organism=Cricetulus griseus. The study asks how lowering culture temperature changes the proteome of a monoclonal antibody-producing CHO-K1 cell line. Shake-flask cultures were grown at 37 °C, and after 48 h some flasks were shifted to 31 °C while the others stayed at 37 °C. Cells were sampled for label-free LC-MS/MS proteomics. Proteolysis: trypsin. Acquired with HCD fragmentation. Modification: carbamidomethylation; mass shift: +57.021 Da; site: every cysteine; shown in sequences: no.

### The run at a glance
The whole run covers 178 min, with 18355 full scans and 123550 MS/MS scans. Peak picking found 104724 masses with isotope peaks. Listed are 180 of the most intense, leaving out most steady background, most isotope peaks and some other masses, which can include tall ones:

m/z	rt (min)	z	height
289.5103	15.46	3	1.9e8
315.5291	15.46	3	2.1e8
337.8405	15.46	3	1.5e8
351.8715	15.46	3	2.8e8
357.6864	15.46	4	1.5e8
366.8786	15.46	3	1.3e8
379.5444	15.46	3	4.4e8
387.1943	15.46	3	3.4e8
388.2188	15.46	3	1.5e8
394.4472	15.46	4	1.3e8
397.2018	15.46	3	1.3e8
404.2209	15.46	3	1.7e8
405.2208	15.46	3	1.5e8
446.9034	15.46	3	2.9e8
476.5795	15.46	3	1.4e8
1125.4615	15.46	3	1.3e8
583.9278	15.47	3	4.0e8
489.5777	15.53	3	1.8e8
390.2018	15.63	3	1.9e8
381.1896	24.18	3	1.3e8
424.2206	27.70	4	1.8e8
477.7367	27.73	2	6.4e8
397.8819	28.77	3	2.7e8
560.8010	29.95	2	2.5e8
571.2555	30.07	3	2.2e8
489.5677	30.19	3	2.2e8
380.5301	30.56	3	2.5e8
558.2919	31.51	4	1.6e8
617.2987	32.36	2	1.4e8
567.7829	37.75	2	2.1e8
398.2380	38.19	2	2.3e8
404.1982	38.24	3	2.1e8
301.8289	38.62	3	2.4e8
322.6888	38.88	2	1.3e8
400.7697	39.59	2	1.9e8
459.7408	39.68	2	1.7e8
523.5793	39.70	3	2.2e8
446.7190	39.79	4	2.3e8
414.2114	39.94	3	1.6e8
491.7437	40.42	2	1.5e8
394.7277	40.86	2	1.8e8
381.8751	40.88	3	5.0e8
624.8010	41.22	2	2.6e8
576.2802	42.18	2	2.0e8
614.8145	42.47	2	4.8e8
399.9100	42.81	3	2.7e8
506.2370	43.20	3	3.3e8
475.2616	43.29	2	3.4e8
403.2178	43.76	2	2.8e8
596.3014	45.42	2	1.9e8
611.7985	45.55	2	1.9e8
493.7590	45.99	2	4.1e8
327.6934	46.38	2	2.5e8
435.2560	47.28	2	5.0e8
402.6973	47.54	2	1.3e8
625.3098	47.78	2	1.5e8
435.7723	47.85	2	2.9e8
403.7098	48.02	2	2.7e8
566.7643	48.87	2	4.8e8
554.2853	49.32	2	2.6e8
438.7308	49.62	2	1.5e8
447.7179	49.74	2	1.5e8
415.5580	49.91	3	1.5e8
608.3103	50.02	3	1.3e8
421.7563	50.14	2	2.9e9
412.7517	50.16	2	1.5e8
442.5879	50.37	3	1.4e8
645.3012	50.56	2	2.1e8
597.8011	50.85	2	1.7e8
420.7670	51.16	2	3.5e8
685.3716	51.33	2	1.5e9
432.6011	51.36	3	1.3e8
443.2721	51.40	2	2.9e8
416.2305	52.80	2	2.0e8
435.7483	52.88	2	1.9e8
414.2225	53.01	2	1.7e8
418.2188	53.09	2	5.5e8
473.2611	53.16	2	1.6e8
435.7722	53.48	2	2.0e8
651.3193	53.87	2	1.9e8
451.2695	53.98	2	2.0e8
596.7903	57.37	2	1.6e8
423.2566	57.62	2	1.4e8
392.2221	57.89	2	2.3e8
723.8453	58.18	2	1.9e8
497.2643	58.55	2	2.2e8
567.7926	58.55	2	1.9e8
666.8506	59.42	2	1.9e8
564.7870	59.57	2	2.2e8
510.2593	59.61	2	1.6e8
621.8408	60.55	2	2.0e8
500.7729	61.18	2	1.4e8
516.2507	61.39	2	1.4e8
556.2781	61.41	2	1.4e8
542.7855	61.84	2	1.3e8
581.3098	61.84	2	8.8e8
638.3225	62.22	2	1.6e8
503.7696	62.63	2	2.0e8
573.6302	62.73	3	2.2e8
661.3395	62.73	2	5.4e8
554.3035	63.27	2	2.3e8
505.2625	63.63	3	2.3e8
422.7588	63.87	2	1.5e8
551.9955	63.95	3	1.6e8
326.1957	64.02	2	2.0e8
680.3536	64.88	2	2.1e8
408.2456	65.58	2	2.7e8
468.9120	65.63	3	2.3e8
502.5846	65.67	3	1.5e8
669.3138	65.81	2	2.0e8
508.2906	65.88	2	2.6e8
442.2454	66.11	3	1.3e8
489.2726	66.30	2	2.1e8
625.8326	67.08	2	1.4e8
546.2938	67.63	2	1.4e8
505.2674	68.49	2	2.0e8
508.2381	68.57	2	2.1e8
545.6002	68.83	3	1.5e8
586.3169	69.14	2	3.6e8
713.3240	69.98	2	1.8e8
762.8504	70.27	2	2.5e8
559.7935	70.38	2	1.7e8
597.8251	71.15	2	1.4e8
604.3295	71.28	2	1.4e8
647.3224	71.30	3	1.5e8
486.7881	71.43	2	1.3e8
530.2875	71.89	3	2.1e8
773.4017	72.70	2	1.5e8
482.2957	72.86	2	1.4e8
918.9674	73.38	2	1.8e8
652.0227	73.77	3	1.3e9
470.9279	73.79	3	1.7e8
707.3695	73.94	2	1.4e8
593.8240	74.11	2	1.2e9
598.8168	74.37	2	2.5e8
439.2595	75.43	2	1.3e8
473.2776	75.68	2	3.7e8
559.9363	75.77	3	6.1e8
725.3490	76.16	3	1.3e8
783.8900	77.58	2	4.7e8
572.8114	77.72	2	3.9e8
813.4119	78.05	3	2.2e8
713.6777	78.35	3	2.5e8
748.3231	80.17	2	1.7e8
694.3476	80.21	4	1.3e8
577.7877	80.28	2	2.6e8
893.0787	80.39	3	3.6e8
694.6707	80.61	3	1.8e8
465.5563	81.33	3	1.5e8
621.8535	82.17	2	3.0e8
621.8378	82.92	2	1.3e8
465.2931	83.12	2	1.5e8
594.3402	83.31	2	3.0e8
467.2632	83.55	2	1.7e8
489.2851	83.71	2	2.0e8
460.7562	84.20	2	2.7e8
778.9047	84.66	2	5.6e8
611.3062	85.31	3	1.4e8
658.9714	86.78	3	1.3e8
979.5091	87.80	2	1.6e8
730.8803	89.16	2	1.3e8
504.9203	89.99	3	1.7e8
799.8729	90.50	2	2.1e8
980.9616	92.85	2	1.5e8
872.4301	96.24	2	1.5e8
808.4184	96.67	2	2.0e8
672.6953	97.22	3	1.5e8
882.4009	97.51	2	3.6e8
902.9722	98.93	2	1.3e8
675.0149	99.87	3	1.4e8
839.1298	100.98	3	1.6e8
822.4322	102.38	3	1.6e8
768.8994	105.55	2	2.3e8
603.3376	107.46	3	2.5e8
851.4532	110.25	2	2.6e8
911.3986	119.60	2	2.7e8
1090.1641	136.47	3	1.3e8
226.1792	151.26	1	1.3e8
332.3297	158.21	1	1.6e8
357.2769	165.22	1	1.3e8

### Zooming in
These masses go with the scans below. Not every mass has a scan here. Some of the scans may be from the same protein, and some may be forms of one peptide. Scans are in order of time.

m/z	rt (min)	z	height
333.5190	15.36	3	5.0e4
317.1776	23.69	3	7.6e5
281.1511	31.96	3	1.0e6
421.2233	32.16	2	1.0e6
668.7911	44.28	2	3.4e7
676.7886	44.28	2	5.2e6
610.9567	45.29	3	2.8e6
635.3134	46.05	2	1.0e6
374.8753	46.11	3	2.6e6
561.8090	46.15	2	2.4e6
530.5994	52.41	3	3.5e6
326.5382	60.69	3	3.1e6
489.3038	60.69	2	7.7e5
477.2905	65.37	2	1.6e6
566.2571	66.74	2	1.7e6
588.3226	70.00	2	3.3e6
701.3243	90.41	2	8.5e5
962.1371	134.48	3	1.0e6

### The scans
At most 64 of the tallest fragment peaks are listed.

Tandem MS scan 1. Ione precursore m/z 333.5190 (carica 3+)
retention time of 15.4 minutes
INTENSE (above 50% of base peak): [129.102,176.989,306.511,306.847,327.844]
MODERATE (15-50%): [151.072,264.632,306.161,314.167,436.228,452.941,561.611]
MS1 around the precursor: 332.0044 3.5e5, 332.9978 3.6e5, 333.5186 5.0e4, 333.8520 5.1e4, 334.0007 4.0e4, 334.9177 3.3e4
Fragment annotation: [(264.632, "y4++"), (314.167, "y5++ +V"), (327.844, "parent-NH3+++")]
Shortlist: {"KAATVHLMQ": "good"}
Source protein: Tetratricopeptide repeat protein 38 (Ttc38, G3IF71)

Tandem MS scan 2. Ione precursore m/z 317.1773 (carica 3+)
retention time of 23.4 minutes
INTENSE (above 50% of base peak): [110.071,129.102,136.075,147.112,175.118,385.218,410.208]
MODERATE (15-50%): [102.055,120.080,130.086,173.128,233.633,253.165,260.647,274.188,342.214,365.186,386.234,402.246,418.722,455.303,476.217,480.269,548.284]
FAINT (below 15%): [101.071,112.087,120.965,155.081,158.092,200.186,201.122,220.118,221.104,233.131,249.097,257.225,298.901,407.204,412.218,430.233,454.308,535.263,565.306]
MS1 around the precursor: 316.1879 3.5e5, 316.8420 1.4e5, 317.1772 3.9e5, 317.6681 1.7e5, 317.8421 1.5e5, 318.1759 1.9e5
Fragment annotation: [(175.118, "y1 +R"), (274.188, "y2 +V"), (402.246, "y3 +Q"), (565.306, "y4 +Y"), (418.722, "y6++ +RD"), (385.218, "b3 +LRD"), (548.284, "b4 +Y"), (158.092, "y1-NH3"), (410.208, "y6-NH3++"), (253.165, "b2-NH3"), (101.071, "imm(Q)"), (112.087, "imm(R-NH3)"), (136.075, "imm(Y)")]
Shortlist: {"LRDYQVR": "firm"}
Source protein: SWI/SNF-related matrix-associated actin-dependent regulator of chromatin subfamily A member 5 isoform X2 (Smarca5, A0A9J7JHL2)

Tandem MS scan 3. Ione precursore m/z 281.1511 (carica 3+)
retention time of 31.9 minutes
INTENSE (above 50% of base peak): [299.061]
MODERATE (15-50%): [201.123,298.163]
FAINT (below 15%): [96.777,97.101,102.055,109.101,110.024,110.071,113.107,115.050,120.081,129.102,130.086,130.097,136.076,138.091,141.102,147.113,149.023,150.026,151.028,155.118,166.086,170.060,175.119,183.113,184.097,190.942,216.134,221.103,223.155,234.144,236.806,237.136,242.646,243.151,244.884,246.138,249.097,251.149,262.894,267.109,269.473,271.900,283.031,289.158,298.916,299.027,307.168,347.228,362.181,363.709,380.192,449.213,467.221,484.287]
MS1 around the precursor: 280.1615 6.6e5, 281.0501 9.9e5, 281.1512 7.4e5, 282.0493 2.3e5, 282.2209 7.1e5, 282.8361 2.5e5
Fragment annotation: [(147.113, "y1 +K"), (234.144, "y2 +S"), (347.228, "y3 +L"), (484.287, "y4 +H"), (242.646, "y4++"), (307.168, "y5++ +E"), (363.709, "y6++ +L"), (129.102, "y1-H2O"), (130.086, "y1-NH3"), (216.134, "y2-H2O"), (298.163, "y5-H2O++"), (201.123, "a2"), (362.181, "int LEH-H2O"), (380.192, "int LEH"), (467.221, "int EHLS"), (102.055, "imm(E)"), (110.071, "imm(H)")]
Shortlist: {"DLEHLSK": "firm"}
Source protein: Protein disulfide-isomerase (H671_8g19557, A0A061HWS2)

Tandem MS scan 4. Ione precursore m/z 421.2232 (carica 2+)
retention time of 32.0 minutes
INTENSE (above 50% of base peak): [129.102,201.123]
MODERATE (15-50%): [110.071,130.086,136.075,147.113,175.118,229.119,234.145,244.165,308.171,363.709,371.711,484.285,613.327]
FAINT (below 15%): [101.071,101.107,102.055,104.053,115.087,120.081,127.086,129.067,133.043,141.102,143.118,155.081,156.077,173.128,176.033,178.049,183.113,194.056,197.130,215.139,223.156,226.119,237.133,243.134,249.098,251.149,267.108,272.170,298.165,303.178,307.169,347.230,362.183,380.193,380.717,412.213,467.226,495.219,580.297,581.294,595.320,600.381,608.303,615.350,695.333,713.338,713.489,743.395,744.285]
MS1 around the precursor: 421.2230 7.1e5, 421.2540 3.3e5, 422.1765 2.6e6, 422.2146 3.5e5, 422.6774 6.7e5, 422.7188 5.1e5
The same neutral mass as scan 3, at another charge and at about the same time. Shared peaks include that scan's y1, y2, y3, y4, y5++ and y6++.
Fragment annotation: [(147.113, "y1 +K"), (234.145, "y2 +S"), (347.230, "y3 +L"), (484.285, "y4 +H"), (613.327, "y5 +E"), (307.169, "y5++"), (363.709, "y6++ +L"), (229.119, "b2 +DL"), (495.219, "b4 +EH"), (608.303, "b5 +L"), (695.333, "b6 +S"), (129.102, "y1-H2O"), (130.086, "y1-NH3"), (595.320, "y5-H2O"), (298.165, "y5-H2O++"), (201.123, "a2"), (467.226, "a4"), (412.213, "parent-H2O++"), (215.139, "int LE-CO"), (223.156, "int HL-CO"), (243.134, "int LE"), (249.098, "int EH-H2O"), (251.149, "int HL"), (267.108, "int EH"), (362.183, "int LEH-H2O"), (380.193, "int LEH"), (101.107, "imm(K)"), (102.055, "imm(E)"), (110.071, "imm(H)")]
Shortlist: {"DLEHLSK": "firm"}
Source protein: Protein disulfide-isomerase (H671_8g19557, A0A061HWS2)

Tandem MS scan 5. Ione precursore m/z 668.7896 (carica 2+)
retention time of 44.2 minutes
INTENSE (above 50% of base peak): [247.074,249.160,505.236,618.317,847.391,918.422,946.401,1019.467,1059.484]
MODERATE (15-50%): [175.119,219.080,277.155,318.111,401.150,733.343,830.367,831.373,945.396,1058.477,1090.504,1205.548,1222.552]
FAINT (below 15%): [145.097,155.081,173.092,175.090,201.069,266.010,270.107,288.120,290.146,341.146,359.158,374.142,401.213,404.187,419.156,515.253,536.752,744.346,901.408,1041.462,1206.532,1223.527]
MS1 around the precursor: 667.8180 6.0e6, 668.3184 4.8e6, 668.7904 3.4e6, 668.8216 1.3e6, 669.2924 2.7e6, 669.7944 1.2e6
Fragment annotation: [(175.119, "y1 +R"), (290.146, "y2 +D"), (404.187, "y3 +N"), (505.236, "y4 +T"), (618.317, "y5 +I"), (733.343, "y6 +D"), (847.391, "y7 +N"), (918.422, "y8 +A"), (1019.467, "y9 +T"), (1090.504, "y10 +A"), (1205.548, "y11 +D"), (247.074, "b2 +MD"), (318.111, "b3 +A"), (419.156, "b4 +T"), (830.367, "y7-NH3"), (901.408, "y8-NH3"), (536.752, "y10-H2O++"), (401.150, "b4-H2O"), (219.080, "a2"), (145.097, "int AT-CO"), (155.081, "int AT-H2O"), (173.092, "int AT"), (270.107, "int DAT-H2O"), (288.120, "int DAT"), (359.158, "int DATA")]
Shortlist: {"MDATANDITNDR": "firm"}
Source protein: Protein disulfide-isomerase (H671_8g19557, A0A061HWS2)

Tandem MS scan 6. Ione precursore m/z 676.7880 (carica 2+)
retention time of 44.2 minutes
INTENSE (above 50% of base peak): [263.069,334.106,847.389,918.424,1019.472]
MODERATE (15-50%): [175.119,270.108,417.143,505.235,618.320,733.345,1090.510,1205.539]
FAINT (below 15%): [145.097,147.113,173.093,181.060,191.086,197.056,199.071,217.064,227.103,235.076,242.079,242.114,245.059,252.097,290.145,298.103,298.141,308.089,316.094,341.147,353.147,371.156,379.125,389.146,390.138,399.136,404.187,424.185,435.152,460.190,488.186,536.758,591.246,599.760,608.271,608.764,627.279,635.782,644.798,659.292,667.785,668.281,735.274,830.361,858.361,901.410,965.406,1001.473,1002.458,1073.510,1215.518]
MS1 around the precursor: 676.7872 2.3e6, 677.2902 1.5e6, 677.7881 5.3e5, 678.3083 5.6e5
Relative to scan 5, this peptide measures about 16.00 Da heavier. Shared peaks include scan 5's y4, y5, y6, y7, y8, y9, y10 and y11. Shifted by that mass: scan 5's b2 to 263.069, b3 to 334.106, b4 to 435.152.
Fragment annotation: [(175.119, "y1 +R"), (290.145, "y2 +D"), (404.187, "y3 +N"), (505.235, "y4 +T"), (618.320, "y5 +I"), (733.345, "y6 +D"), (847.389, "y7 +N"), (918.424, "y8 +A"), (1019.472, "y9 +T"), (1090.510, "y10 +A"), (1205.539, "y11 +D"), (263.069, "b2 +M[Oxidation]D"), (334.106, "b3 +A"), (435.152, "b4 +T"), (830.361, "y7-NH3"), (536.758, "y10-H2O++"), (199.071, "b2-CH4SO"), (245.059, "b2-H2O"), (270.108, "b3-CH4SO"), (316.094, "b3-H2O"), (371.156, "b4-CH4SO"), (417.143, "b4-H2O"), (235.076, "a2"), (667.785, "parent-H2O++"), (668.281, "parent-NH3++"), (145.097, "int AT-CO"), (173.093, "int AT")]
Shortlist: {"M[Oxidation]DATANDITNDR": "firm"}
Source protein: Protein disulfide-isomerase (H671_8g19557, A0A061HWS2)

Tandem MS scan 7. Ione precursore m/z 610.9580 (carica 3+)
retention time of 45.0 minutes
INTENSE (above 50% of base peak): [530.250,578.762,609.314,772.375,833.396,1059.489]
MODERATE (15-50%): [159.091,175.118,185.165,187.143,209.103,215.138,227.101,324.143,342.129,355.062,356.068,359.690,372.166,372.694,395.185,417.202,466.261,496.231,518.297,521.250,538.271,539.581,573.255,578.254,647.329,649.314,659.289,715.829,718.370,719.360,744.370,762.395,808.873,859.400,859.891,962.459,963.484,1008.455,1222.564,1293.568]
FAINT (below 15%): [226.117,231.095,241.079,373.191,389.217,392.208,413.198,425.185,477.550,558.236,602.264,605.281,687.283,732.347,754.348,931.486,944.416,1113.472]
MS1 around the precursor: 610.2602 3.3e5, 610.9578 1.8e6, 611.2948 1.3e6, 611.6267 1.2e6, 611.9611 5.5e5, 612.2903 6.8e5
Fragment annotation: [(518.297, "y4"), (647.329, "y5 +E"), (718.370, "y6 +A"), (359.690, "y6++"), (833.396, "y7 +D"), (417.202, "y7++"), (1059.489, "y9 +PE"), (530.250, "y9++"), (1222.564, "y10 +Y"), (715.829, "y12++ +HA"), (808.873, "y13++ +W"), (539.581, "y13+++"), (859.400, "y14++ +T"), (215.138, "b2 +LT"), (538.271, "b4 +WH"), (609.314, "b5 +A"), (772.375, "b6 +Y"), (944.416, "y8-H2O"), (521.250, "y9-H2O++"), (187.143, "a2"), (605.281, "parent-NH3+++"), (209.103, "int HA"), (227.101, "int PE"), (324.143, "int WH"), (342.129, "int PED"), (372.166, "int HAY"), (496.231, "int TWHA"), (159.091, "imm(W)")]
Shortlist: {"LTWHAYPEDAENKEK": "firm"}
Source protein: Chromobox 5 (HP1 alpha, Q6E6J6)

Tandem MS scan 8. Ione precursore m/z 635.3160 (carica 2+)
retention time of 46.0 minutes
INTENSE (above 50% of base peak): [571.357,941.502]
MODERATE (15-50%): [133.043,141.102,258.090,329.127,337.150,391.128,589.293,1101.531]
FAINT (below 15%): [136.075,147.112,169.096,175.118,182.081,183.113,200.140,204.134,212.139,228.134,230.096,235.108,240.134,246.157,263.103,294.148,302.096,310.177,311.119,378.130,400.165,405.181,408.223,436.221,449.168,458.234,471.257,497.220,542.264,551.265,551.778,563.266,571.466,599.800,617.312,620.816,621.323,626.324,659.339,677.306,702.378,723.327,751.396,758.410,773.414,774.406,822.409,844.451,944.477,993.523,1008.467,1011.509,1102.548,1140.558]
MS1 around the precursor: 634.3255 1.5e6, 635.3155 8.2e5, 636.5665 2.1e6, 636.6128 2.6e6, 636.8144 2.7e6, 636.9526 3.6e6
Fragment annotation: [(175.118, "y1 +R"), (589.293, "y5"), (702.378, "y6 +I"), (773.414, "y7 +A"), (844.451, "y8 +A"), (941.502, "y9 +P"), (471.257, "y9++"), (1101.531, "y10 +C"), (551.265, "y10++"), (599.800, "y11++ +P"), (169.096, "b2 +AP"), (329.127, "b3 +C"), (497.220, "b5 +PA"), (542.264, "y10-H2O++"), (311.119, "b3-H2O"), (141.102, "a2"), (230.096, "int PC-CO"), (240.134, "int PAA"), (258.090, "int PC"), (400.165, "int CPAA"), (133.043, "imm(C(cam))")]
Shortlist: {"APCPAAIPSTER": "firm"}
Source protein: Secretory carrier-associated membrane protein (H671_4g12719, A0A061I638)

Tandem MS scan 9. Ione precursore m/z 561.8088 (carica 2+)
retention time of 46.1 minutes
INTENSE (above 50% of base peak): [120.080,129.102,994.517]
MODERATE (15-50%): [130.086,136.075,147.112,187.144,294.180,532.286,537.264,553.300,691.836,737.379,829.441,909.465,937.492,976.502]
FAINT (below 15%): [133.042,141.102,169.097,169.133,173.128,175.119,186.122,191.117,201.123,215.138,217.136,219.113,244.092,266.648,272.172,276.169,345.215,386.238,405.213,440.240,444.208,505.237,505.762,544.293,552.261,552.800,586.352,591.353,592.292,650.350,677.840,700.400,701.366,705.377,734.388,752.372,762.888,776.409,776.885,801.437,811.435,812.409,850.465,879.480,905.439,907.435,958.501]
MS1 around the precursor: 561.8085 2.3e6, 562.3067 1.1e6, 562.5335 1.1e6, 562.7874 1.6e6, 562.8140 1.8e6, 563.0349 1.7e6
Fragment annotation: [(147.112, "y1 +K"), (294.180, "y2 +F"), (537.264, "y4 +NE"), (650.350, "y5 +I"), (737.379, "y6 +S"), (850.465, "y7 +L"), (937.492, "y8 +S"), (994.517, "y9 +G"), (186.122, "b2 +KG"), (386.238, "b4 +SL"), (586.352, "b6 +SI"), (700.400, "b7 +N"), (829.441, "b8 +E"), (976.502, "b9 +F"), (129.102, "y1-H2O"), (130.086, "y1-NH3"), (276.169, "y2-H2O"), (405.213, "y3-H2O"), (169.097, "b2-NH3"), (811.435, "b8-H2O"), (812.409, "b8-NH3"), (958.501, "b9-H2O"), (552.800, "parent-H2O++"), (553.300, "parent-NH3++"), (173.128, "int SL-CO"), (201.123, "int SL"), (244.092, "int NE"), (444.208, "int SINE"), (120.080, "imm(F)")]
Shortlist: {"KGSLSINEFK": "firm"}
Source protein: Protein S100-A13 (H671_1g1490, A0A061IR84)

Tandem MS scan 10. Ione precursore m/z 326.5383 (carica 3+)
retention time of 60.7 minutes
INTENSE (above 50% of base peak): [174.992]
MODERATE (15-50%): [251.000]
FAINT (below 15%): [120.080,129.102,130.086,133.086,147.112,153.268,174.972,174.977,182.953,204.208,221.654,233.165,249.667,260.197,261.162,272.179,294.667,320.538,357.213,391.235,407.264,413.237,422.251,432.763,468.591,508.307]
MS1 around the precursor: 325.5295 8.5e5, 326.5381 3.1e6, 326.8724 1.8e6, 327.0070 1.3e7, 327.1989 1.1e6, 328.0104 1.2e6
Fragment annotation: [(147.112, "y1 +K"), (260.197, "y2 +L"), (407.264, "y3 +F"), (508.307, "y4 +T"), (432.763, "y7++ +KDL"), (357.213, "b3 +LKD"), (129.102, "y1-H2O"), (130.086, "y1-NH3"), (320.538, "parent-H2O+++"), (120.080, "imm(F)")]
Shortlist: {"LKDLTFLK": "firm"}
Source protein: SLC35A4 upstream open reading frame protein (LOC113830746, A0A9J7FHC2)

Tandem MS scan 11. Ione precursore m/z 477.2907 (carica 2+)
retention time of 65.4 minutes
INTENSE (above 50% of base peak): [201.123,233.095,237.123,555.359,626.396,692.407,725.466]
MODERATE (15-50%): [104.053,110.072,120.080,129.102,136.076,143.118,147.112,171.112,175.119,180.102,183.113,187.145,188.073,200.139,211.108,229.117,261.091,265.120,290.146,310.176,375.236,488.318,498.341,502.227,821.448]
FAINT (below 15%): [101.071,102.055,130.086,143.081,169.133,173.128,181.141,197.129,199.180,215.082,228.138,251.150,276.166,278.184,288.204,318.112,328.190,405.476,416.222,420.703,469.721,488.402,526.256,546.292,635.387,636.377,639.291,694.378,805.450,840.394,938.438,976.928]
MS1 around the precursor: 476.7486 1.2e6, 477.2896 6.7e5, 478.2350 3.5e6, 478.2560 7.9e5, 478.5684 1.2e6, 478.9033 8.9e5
Fragment annotation: [(175.119, "y1 +R"), (288.204, "y2 +L"), (498.341, "y4 +PL"), (555.359, "y5 +G"), (278.184, "y5++"), (626.396, "y6 +A"), (725.466, "y7 +V"), (229.117, "b2 +EV"), (328.190, "b3 +V"), (211.108, "b2-H2O"), (310.176, "b3-H2O"), (102.055, "a1"), (201.123, "a2")]
Shortlist: {"EVVAGPLLR": "firm"}
Source protein: Nucleoredoxin (Nxn, A0A8C2M2Q5)
Further peaks fit a co-eluting peptide: MEGFIVTR (2+), giving b2 261.091, y2 276.166, b3 318.112, y3 375.236, y4 488.318, y5 635.387, y6 692.407, y7 821.448

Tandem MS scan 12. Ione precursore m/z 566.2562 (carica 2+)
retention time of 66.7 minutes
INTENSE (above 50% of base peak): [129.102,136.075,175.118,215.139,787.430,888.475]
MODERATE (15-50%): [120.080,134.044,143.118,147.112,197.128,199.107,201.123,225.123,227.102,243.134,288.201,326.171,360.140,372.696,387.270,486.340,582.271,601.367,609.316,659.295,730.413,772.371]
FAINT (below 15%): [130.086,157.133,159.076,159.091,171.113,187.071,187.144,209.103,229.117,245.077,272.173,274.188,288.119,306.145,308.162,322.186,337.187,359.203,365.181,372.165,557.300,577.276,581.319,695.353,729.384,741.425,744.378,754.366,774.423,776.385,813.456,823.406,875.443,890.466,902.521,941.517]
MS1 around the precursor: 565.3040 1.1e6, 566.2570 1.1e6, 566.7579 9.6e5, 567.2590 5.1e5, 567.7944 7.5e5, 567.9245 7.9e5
Compared with scan 7, this peptide measures about 699.35 Da lighter. Recurring here: that scan's b2, b5 and b6. Moved by the same mass: that scan's y7 to 134.044 (y1 here), y9 to 360.140 (y3 here).
Fragment annotation: [(134.044, "y1 +D"), (360.140, "y3 +PE"), (215.139, "b2 +LT"), (609.316, "b5 +WHA"), (772.371, "b6 +Y"), (245.077, "y2-H2O"), (197.128, "b2-H2O"), (754.366, "b6-H2O"), (187.144, "a2"), (581.319, "a5"), (744.378, "a6"), (372.165, "int HAY"), (136.075, "imm(Y)"), (159.091, "imm(W)")]
Shortlist: {"LTWHAYPED": "good"}
Source protein: Chromobox 5 (HP1 alpha, Q6E6J6)

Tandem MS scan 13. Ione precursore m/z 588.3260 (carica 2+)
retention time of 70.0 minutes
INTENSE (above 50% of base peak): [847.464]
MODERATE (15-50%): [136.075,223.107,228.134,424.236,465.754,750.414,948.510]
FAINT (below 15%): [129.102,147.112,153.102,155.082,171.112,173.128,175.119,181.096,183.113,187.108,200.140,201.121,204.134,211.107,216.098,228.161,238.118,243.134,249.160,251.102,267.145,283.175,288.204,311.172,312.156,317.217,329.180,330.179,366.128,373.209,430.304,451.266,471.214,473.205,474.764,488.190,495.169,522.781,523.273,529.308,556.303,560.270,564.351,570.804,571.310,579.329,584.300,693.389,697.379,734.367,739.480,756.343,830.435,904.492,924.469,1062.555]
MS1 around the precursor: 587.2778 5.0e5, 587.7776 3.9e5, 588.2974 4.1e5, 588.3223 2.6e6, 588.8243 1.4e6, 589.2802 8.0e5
Fragment annotation: [(175.119, "y1 +R"), (288.204, "y2 +I"), (451.266, "y3 +Y"), (564.351, "y4 +L"), (693.389, "y5 +E"), (750.414, "y6 +G"), (847.464, "y7 +P"), (424.236, "y7++"), (948.510, "y8 +T"), (474.764, "y8++"), (1062.555, "y9 +N"), (228.134, "b2 +LN"), (329.180, "b3 +T"), (830.435, "y7-NH3"), (465.754, "y8-H2O++"), (522.781, "y9-H2O++"), (523.273, "y9-NH3++"), (211.107, "b2-NH3"), (311.172, "b3-H2O"), (312.156, "b3-NH3"), (200.140, "a2"), (579.329, "parent-H2O++"), (155.082, "int PG"), (216.098, "int NT"), (243.134, "int EL"), (560.270, "int PGELY"), (136.075, "imm(Y)")]
Shortlist: {"LNTPGELYIR": "firm"}
Source protein: Medium-chain acyl-CoA ligase ACSF2, mitochondrial (Acsf2, G3HBE7)
Further peaks fit a co-eluting peptide: SYDSYEILGK (2+), giving y1 147.112, y2 204.134, b2 251.102, y3 317.217, b3 366.128, y4 430.304, y8 924.469

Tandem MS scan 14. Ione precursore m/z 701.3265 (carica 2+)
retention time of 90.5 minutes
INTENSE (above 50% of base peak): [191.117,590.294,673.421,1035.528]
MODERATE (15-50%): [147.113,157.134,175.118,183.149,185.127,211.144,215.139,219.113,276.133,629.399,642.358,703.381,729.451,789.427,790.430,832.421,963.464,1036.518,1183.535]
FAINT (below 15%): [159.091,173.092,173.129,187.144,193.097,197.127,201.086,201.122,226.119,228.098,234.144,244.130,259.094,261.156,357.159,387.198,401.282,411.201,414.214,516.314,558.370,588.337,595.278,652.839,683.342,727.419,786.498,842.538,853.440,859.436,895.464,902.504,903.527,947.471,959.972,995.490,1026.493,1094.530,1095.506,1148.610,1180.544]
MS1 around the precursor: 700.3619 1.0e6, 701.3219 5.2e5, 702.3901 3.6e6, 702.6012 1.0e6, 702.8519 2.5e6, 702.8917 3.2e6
Fragment annotation: [(147.113, "y1 +K"), (234.144, "y2 +S"), (590.294, "y5 +PCV"), (703.381, "y6 +I"), (832.421, "y7 +E"), (963.464, "y8 +M"), (1183.535, "y10 +GY"), (219.113, "b2 +AF"), (276.133, "b3 +G"), (191.117, "a2"), (357.159, "int PCV")]
Shortlist: {"AFGYMEIPCVSK": "firm"}
Source protein: Secretory carrier-associated membrane protein (H671_4g12719, A0A061I638)

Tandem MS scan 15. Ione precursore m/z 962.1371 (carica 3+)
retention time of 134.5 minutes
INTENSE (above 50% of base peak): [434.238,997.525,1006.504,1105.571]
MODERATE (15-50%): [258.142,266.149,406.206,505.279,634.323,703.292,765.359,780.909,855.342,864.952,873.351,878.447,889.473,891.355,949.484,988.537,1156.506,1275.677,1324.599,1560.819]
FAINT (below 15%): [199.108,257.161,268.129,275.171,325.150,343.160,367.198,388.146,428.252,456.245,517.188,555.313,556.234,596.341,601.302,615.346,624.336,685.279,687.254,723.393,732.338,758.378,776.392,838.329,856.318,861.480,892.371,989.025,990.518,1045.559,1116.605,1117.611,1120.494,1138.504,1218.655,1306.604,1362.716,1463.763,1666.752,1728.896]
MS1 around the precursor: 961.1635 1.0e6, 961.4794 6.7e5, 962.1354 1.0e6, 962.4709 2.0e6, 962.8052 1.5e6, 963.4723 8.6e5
Fragment annotation: [(275.171, "y2 +QK"), (406.206, "y3 +M"), (505.279, "y4 +V"), (634.323, "y5 +E"), (765.359, "y6 +M"), (878.447, "y7 +L"), (949.484, "y8 +A"), (1006.504, "y9 +G"), (1105.571, "y10 +V"), (1218.655, "y11 +I"), (1275.677, "y12 +G"), (1362.716, "y13 +S"), (1463.763, "y14 +T"), (1560.819, "y15 +P"), (780.909, "y15++"), (1728.896, "y17 +PA"), (864.952, "y17++"), (997.525, "y20++ +PPA"), (703.292, "b7"), (1156.506, "b12"), (1324.599, "b14 +PA"), (1666.752, "b18"), (257.161, "y2-H2O"), (258.142, "y2-NH3"), (556.234, "b6-H2O"), (685.279, "b7-H2O"), (873.351, "b9-H2O"), (1138.504, "b12-H2O"), (199.108, "int TP"), (266.149, "int PPA"), (343.160, "int PTSG"), (367.198, "int TPPA"), (388.146, "int SDGQ"), (434.238, "int PPAPA"), (456.245, "int PTSGI"), (555.313, "int PTSGIV")]
Shortlist: {"SVSDGQESTPPAPAPTSGIVGALMEVMQK": "firm"}
Source protein: Actin nucleation-promoting factor WASL (H671_1g2598, A0A061IJY1)

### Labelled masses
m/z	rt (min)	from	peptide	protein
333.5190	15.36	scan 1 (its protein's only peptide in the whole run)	KAATVHLMQ	Ttc38 (rests on one peptide)
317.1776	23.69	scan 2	LRDYQVR	Smarca5
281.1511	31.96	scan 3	DLEHLSK	Protein disulfide-isomerase (A0A061HWS2)
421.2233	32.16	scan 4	DLEHLSK	Protein disulfide-isomerase (A0A061HWS2)
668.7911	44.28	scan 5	MDATANDITNDR	Protein disulfide-isomerase (A0A061HWS2)
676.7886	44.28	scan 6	M[Oxidation]DATANDITNDR	Protein disulfide-isomerase (A0A061HWS2)
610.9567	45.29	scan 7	LTWHAYPEDAENKEK	HP1 alpha
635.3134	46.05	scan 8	APCPAAIPSTER	Secretory carrier-associated membrane protein (A0A061I638)
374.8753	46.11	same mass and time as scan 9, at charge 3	KGSLSINEFK	Protein S100-A13 (A0A061IR84)
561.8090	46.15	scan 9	KGSLSINEFK	Protein S100-A13 (A0A061IR84)
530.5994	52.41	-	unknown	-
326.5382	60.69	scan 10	LKDLTFLK	SLC35A4 upstream open reading frame protein (A0A9J7FHC2)
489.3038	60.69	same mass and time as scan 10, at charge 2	LKDLTFLK	SLC35A4 upstream open reading frame protein (A0A9J7FHC2)
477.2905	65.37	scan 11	EVVAGPLLR	Nxn
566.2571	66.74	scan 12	LTWHAYPED	HP1 alpha
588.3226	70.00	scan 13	LNTPGELYIR	Acsf2
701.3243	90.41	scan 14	AFGYMEIPCVSK	Secretory carrier-associated membrane protein (A0A061I638)
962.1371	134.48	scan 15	SVSDGQESTPPAPAPTSGIVGALMEVMQK	Actin nucleation-promoting factor WASL (A0A061IJY1)

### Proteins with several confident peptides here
- Scans 3, 4, 5 and 6: 2 peptides of Protein disulfide-isomerase (H671_8g19557, A0A061HWS2). These scans cover residues 1308-1319 and 1348-1354 of its 1370 residues.
- Scans 7 and 12: 2 peptides of Chromobox 5 (HP1 alpha, Q6E6J6). These scans cover residues 172-186 of its 191 residues.
- Scans 8 and 14: 2 peptides of Secretory carrier-associated membrane protein (H671_4g12719, A0A061I638). These scans cover residues 240-251 and 350-361 of its 393 residues.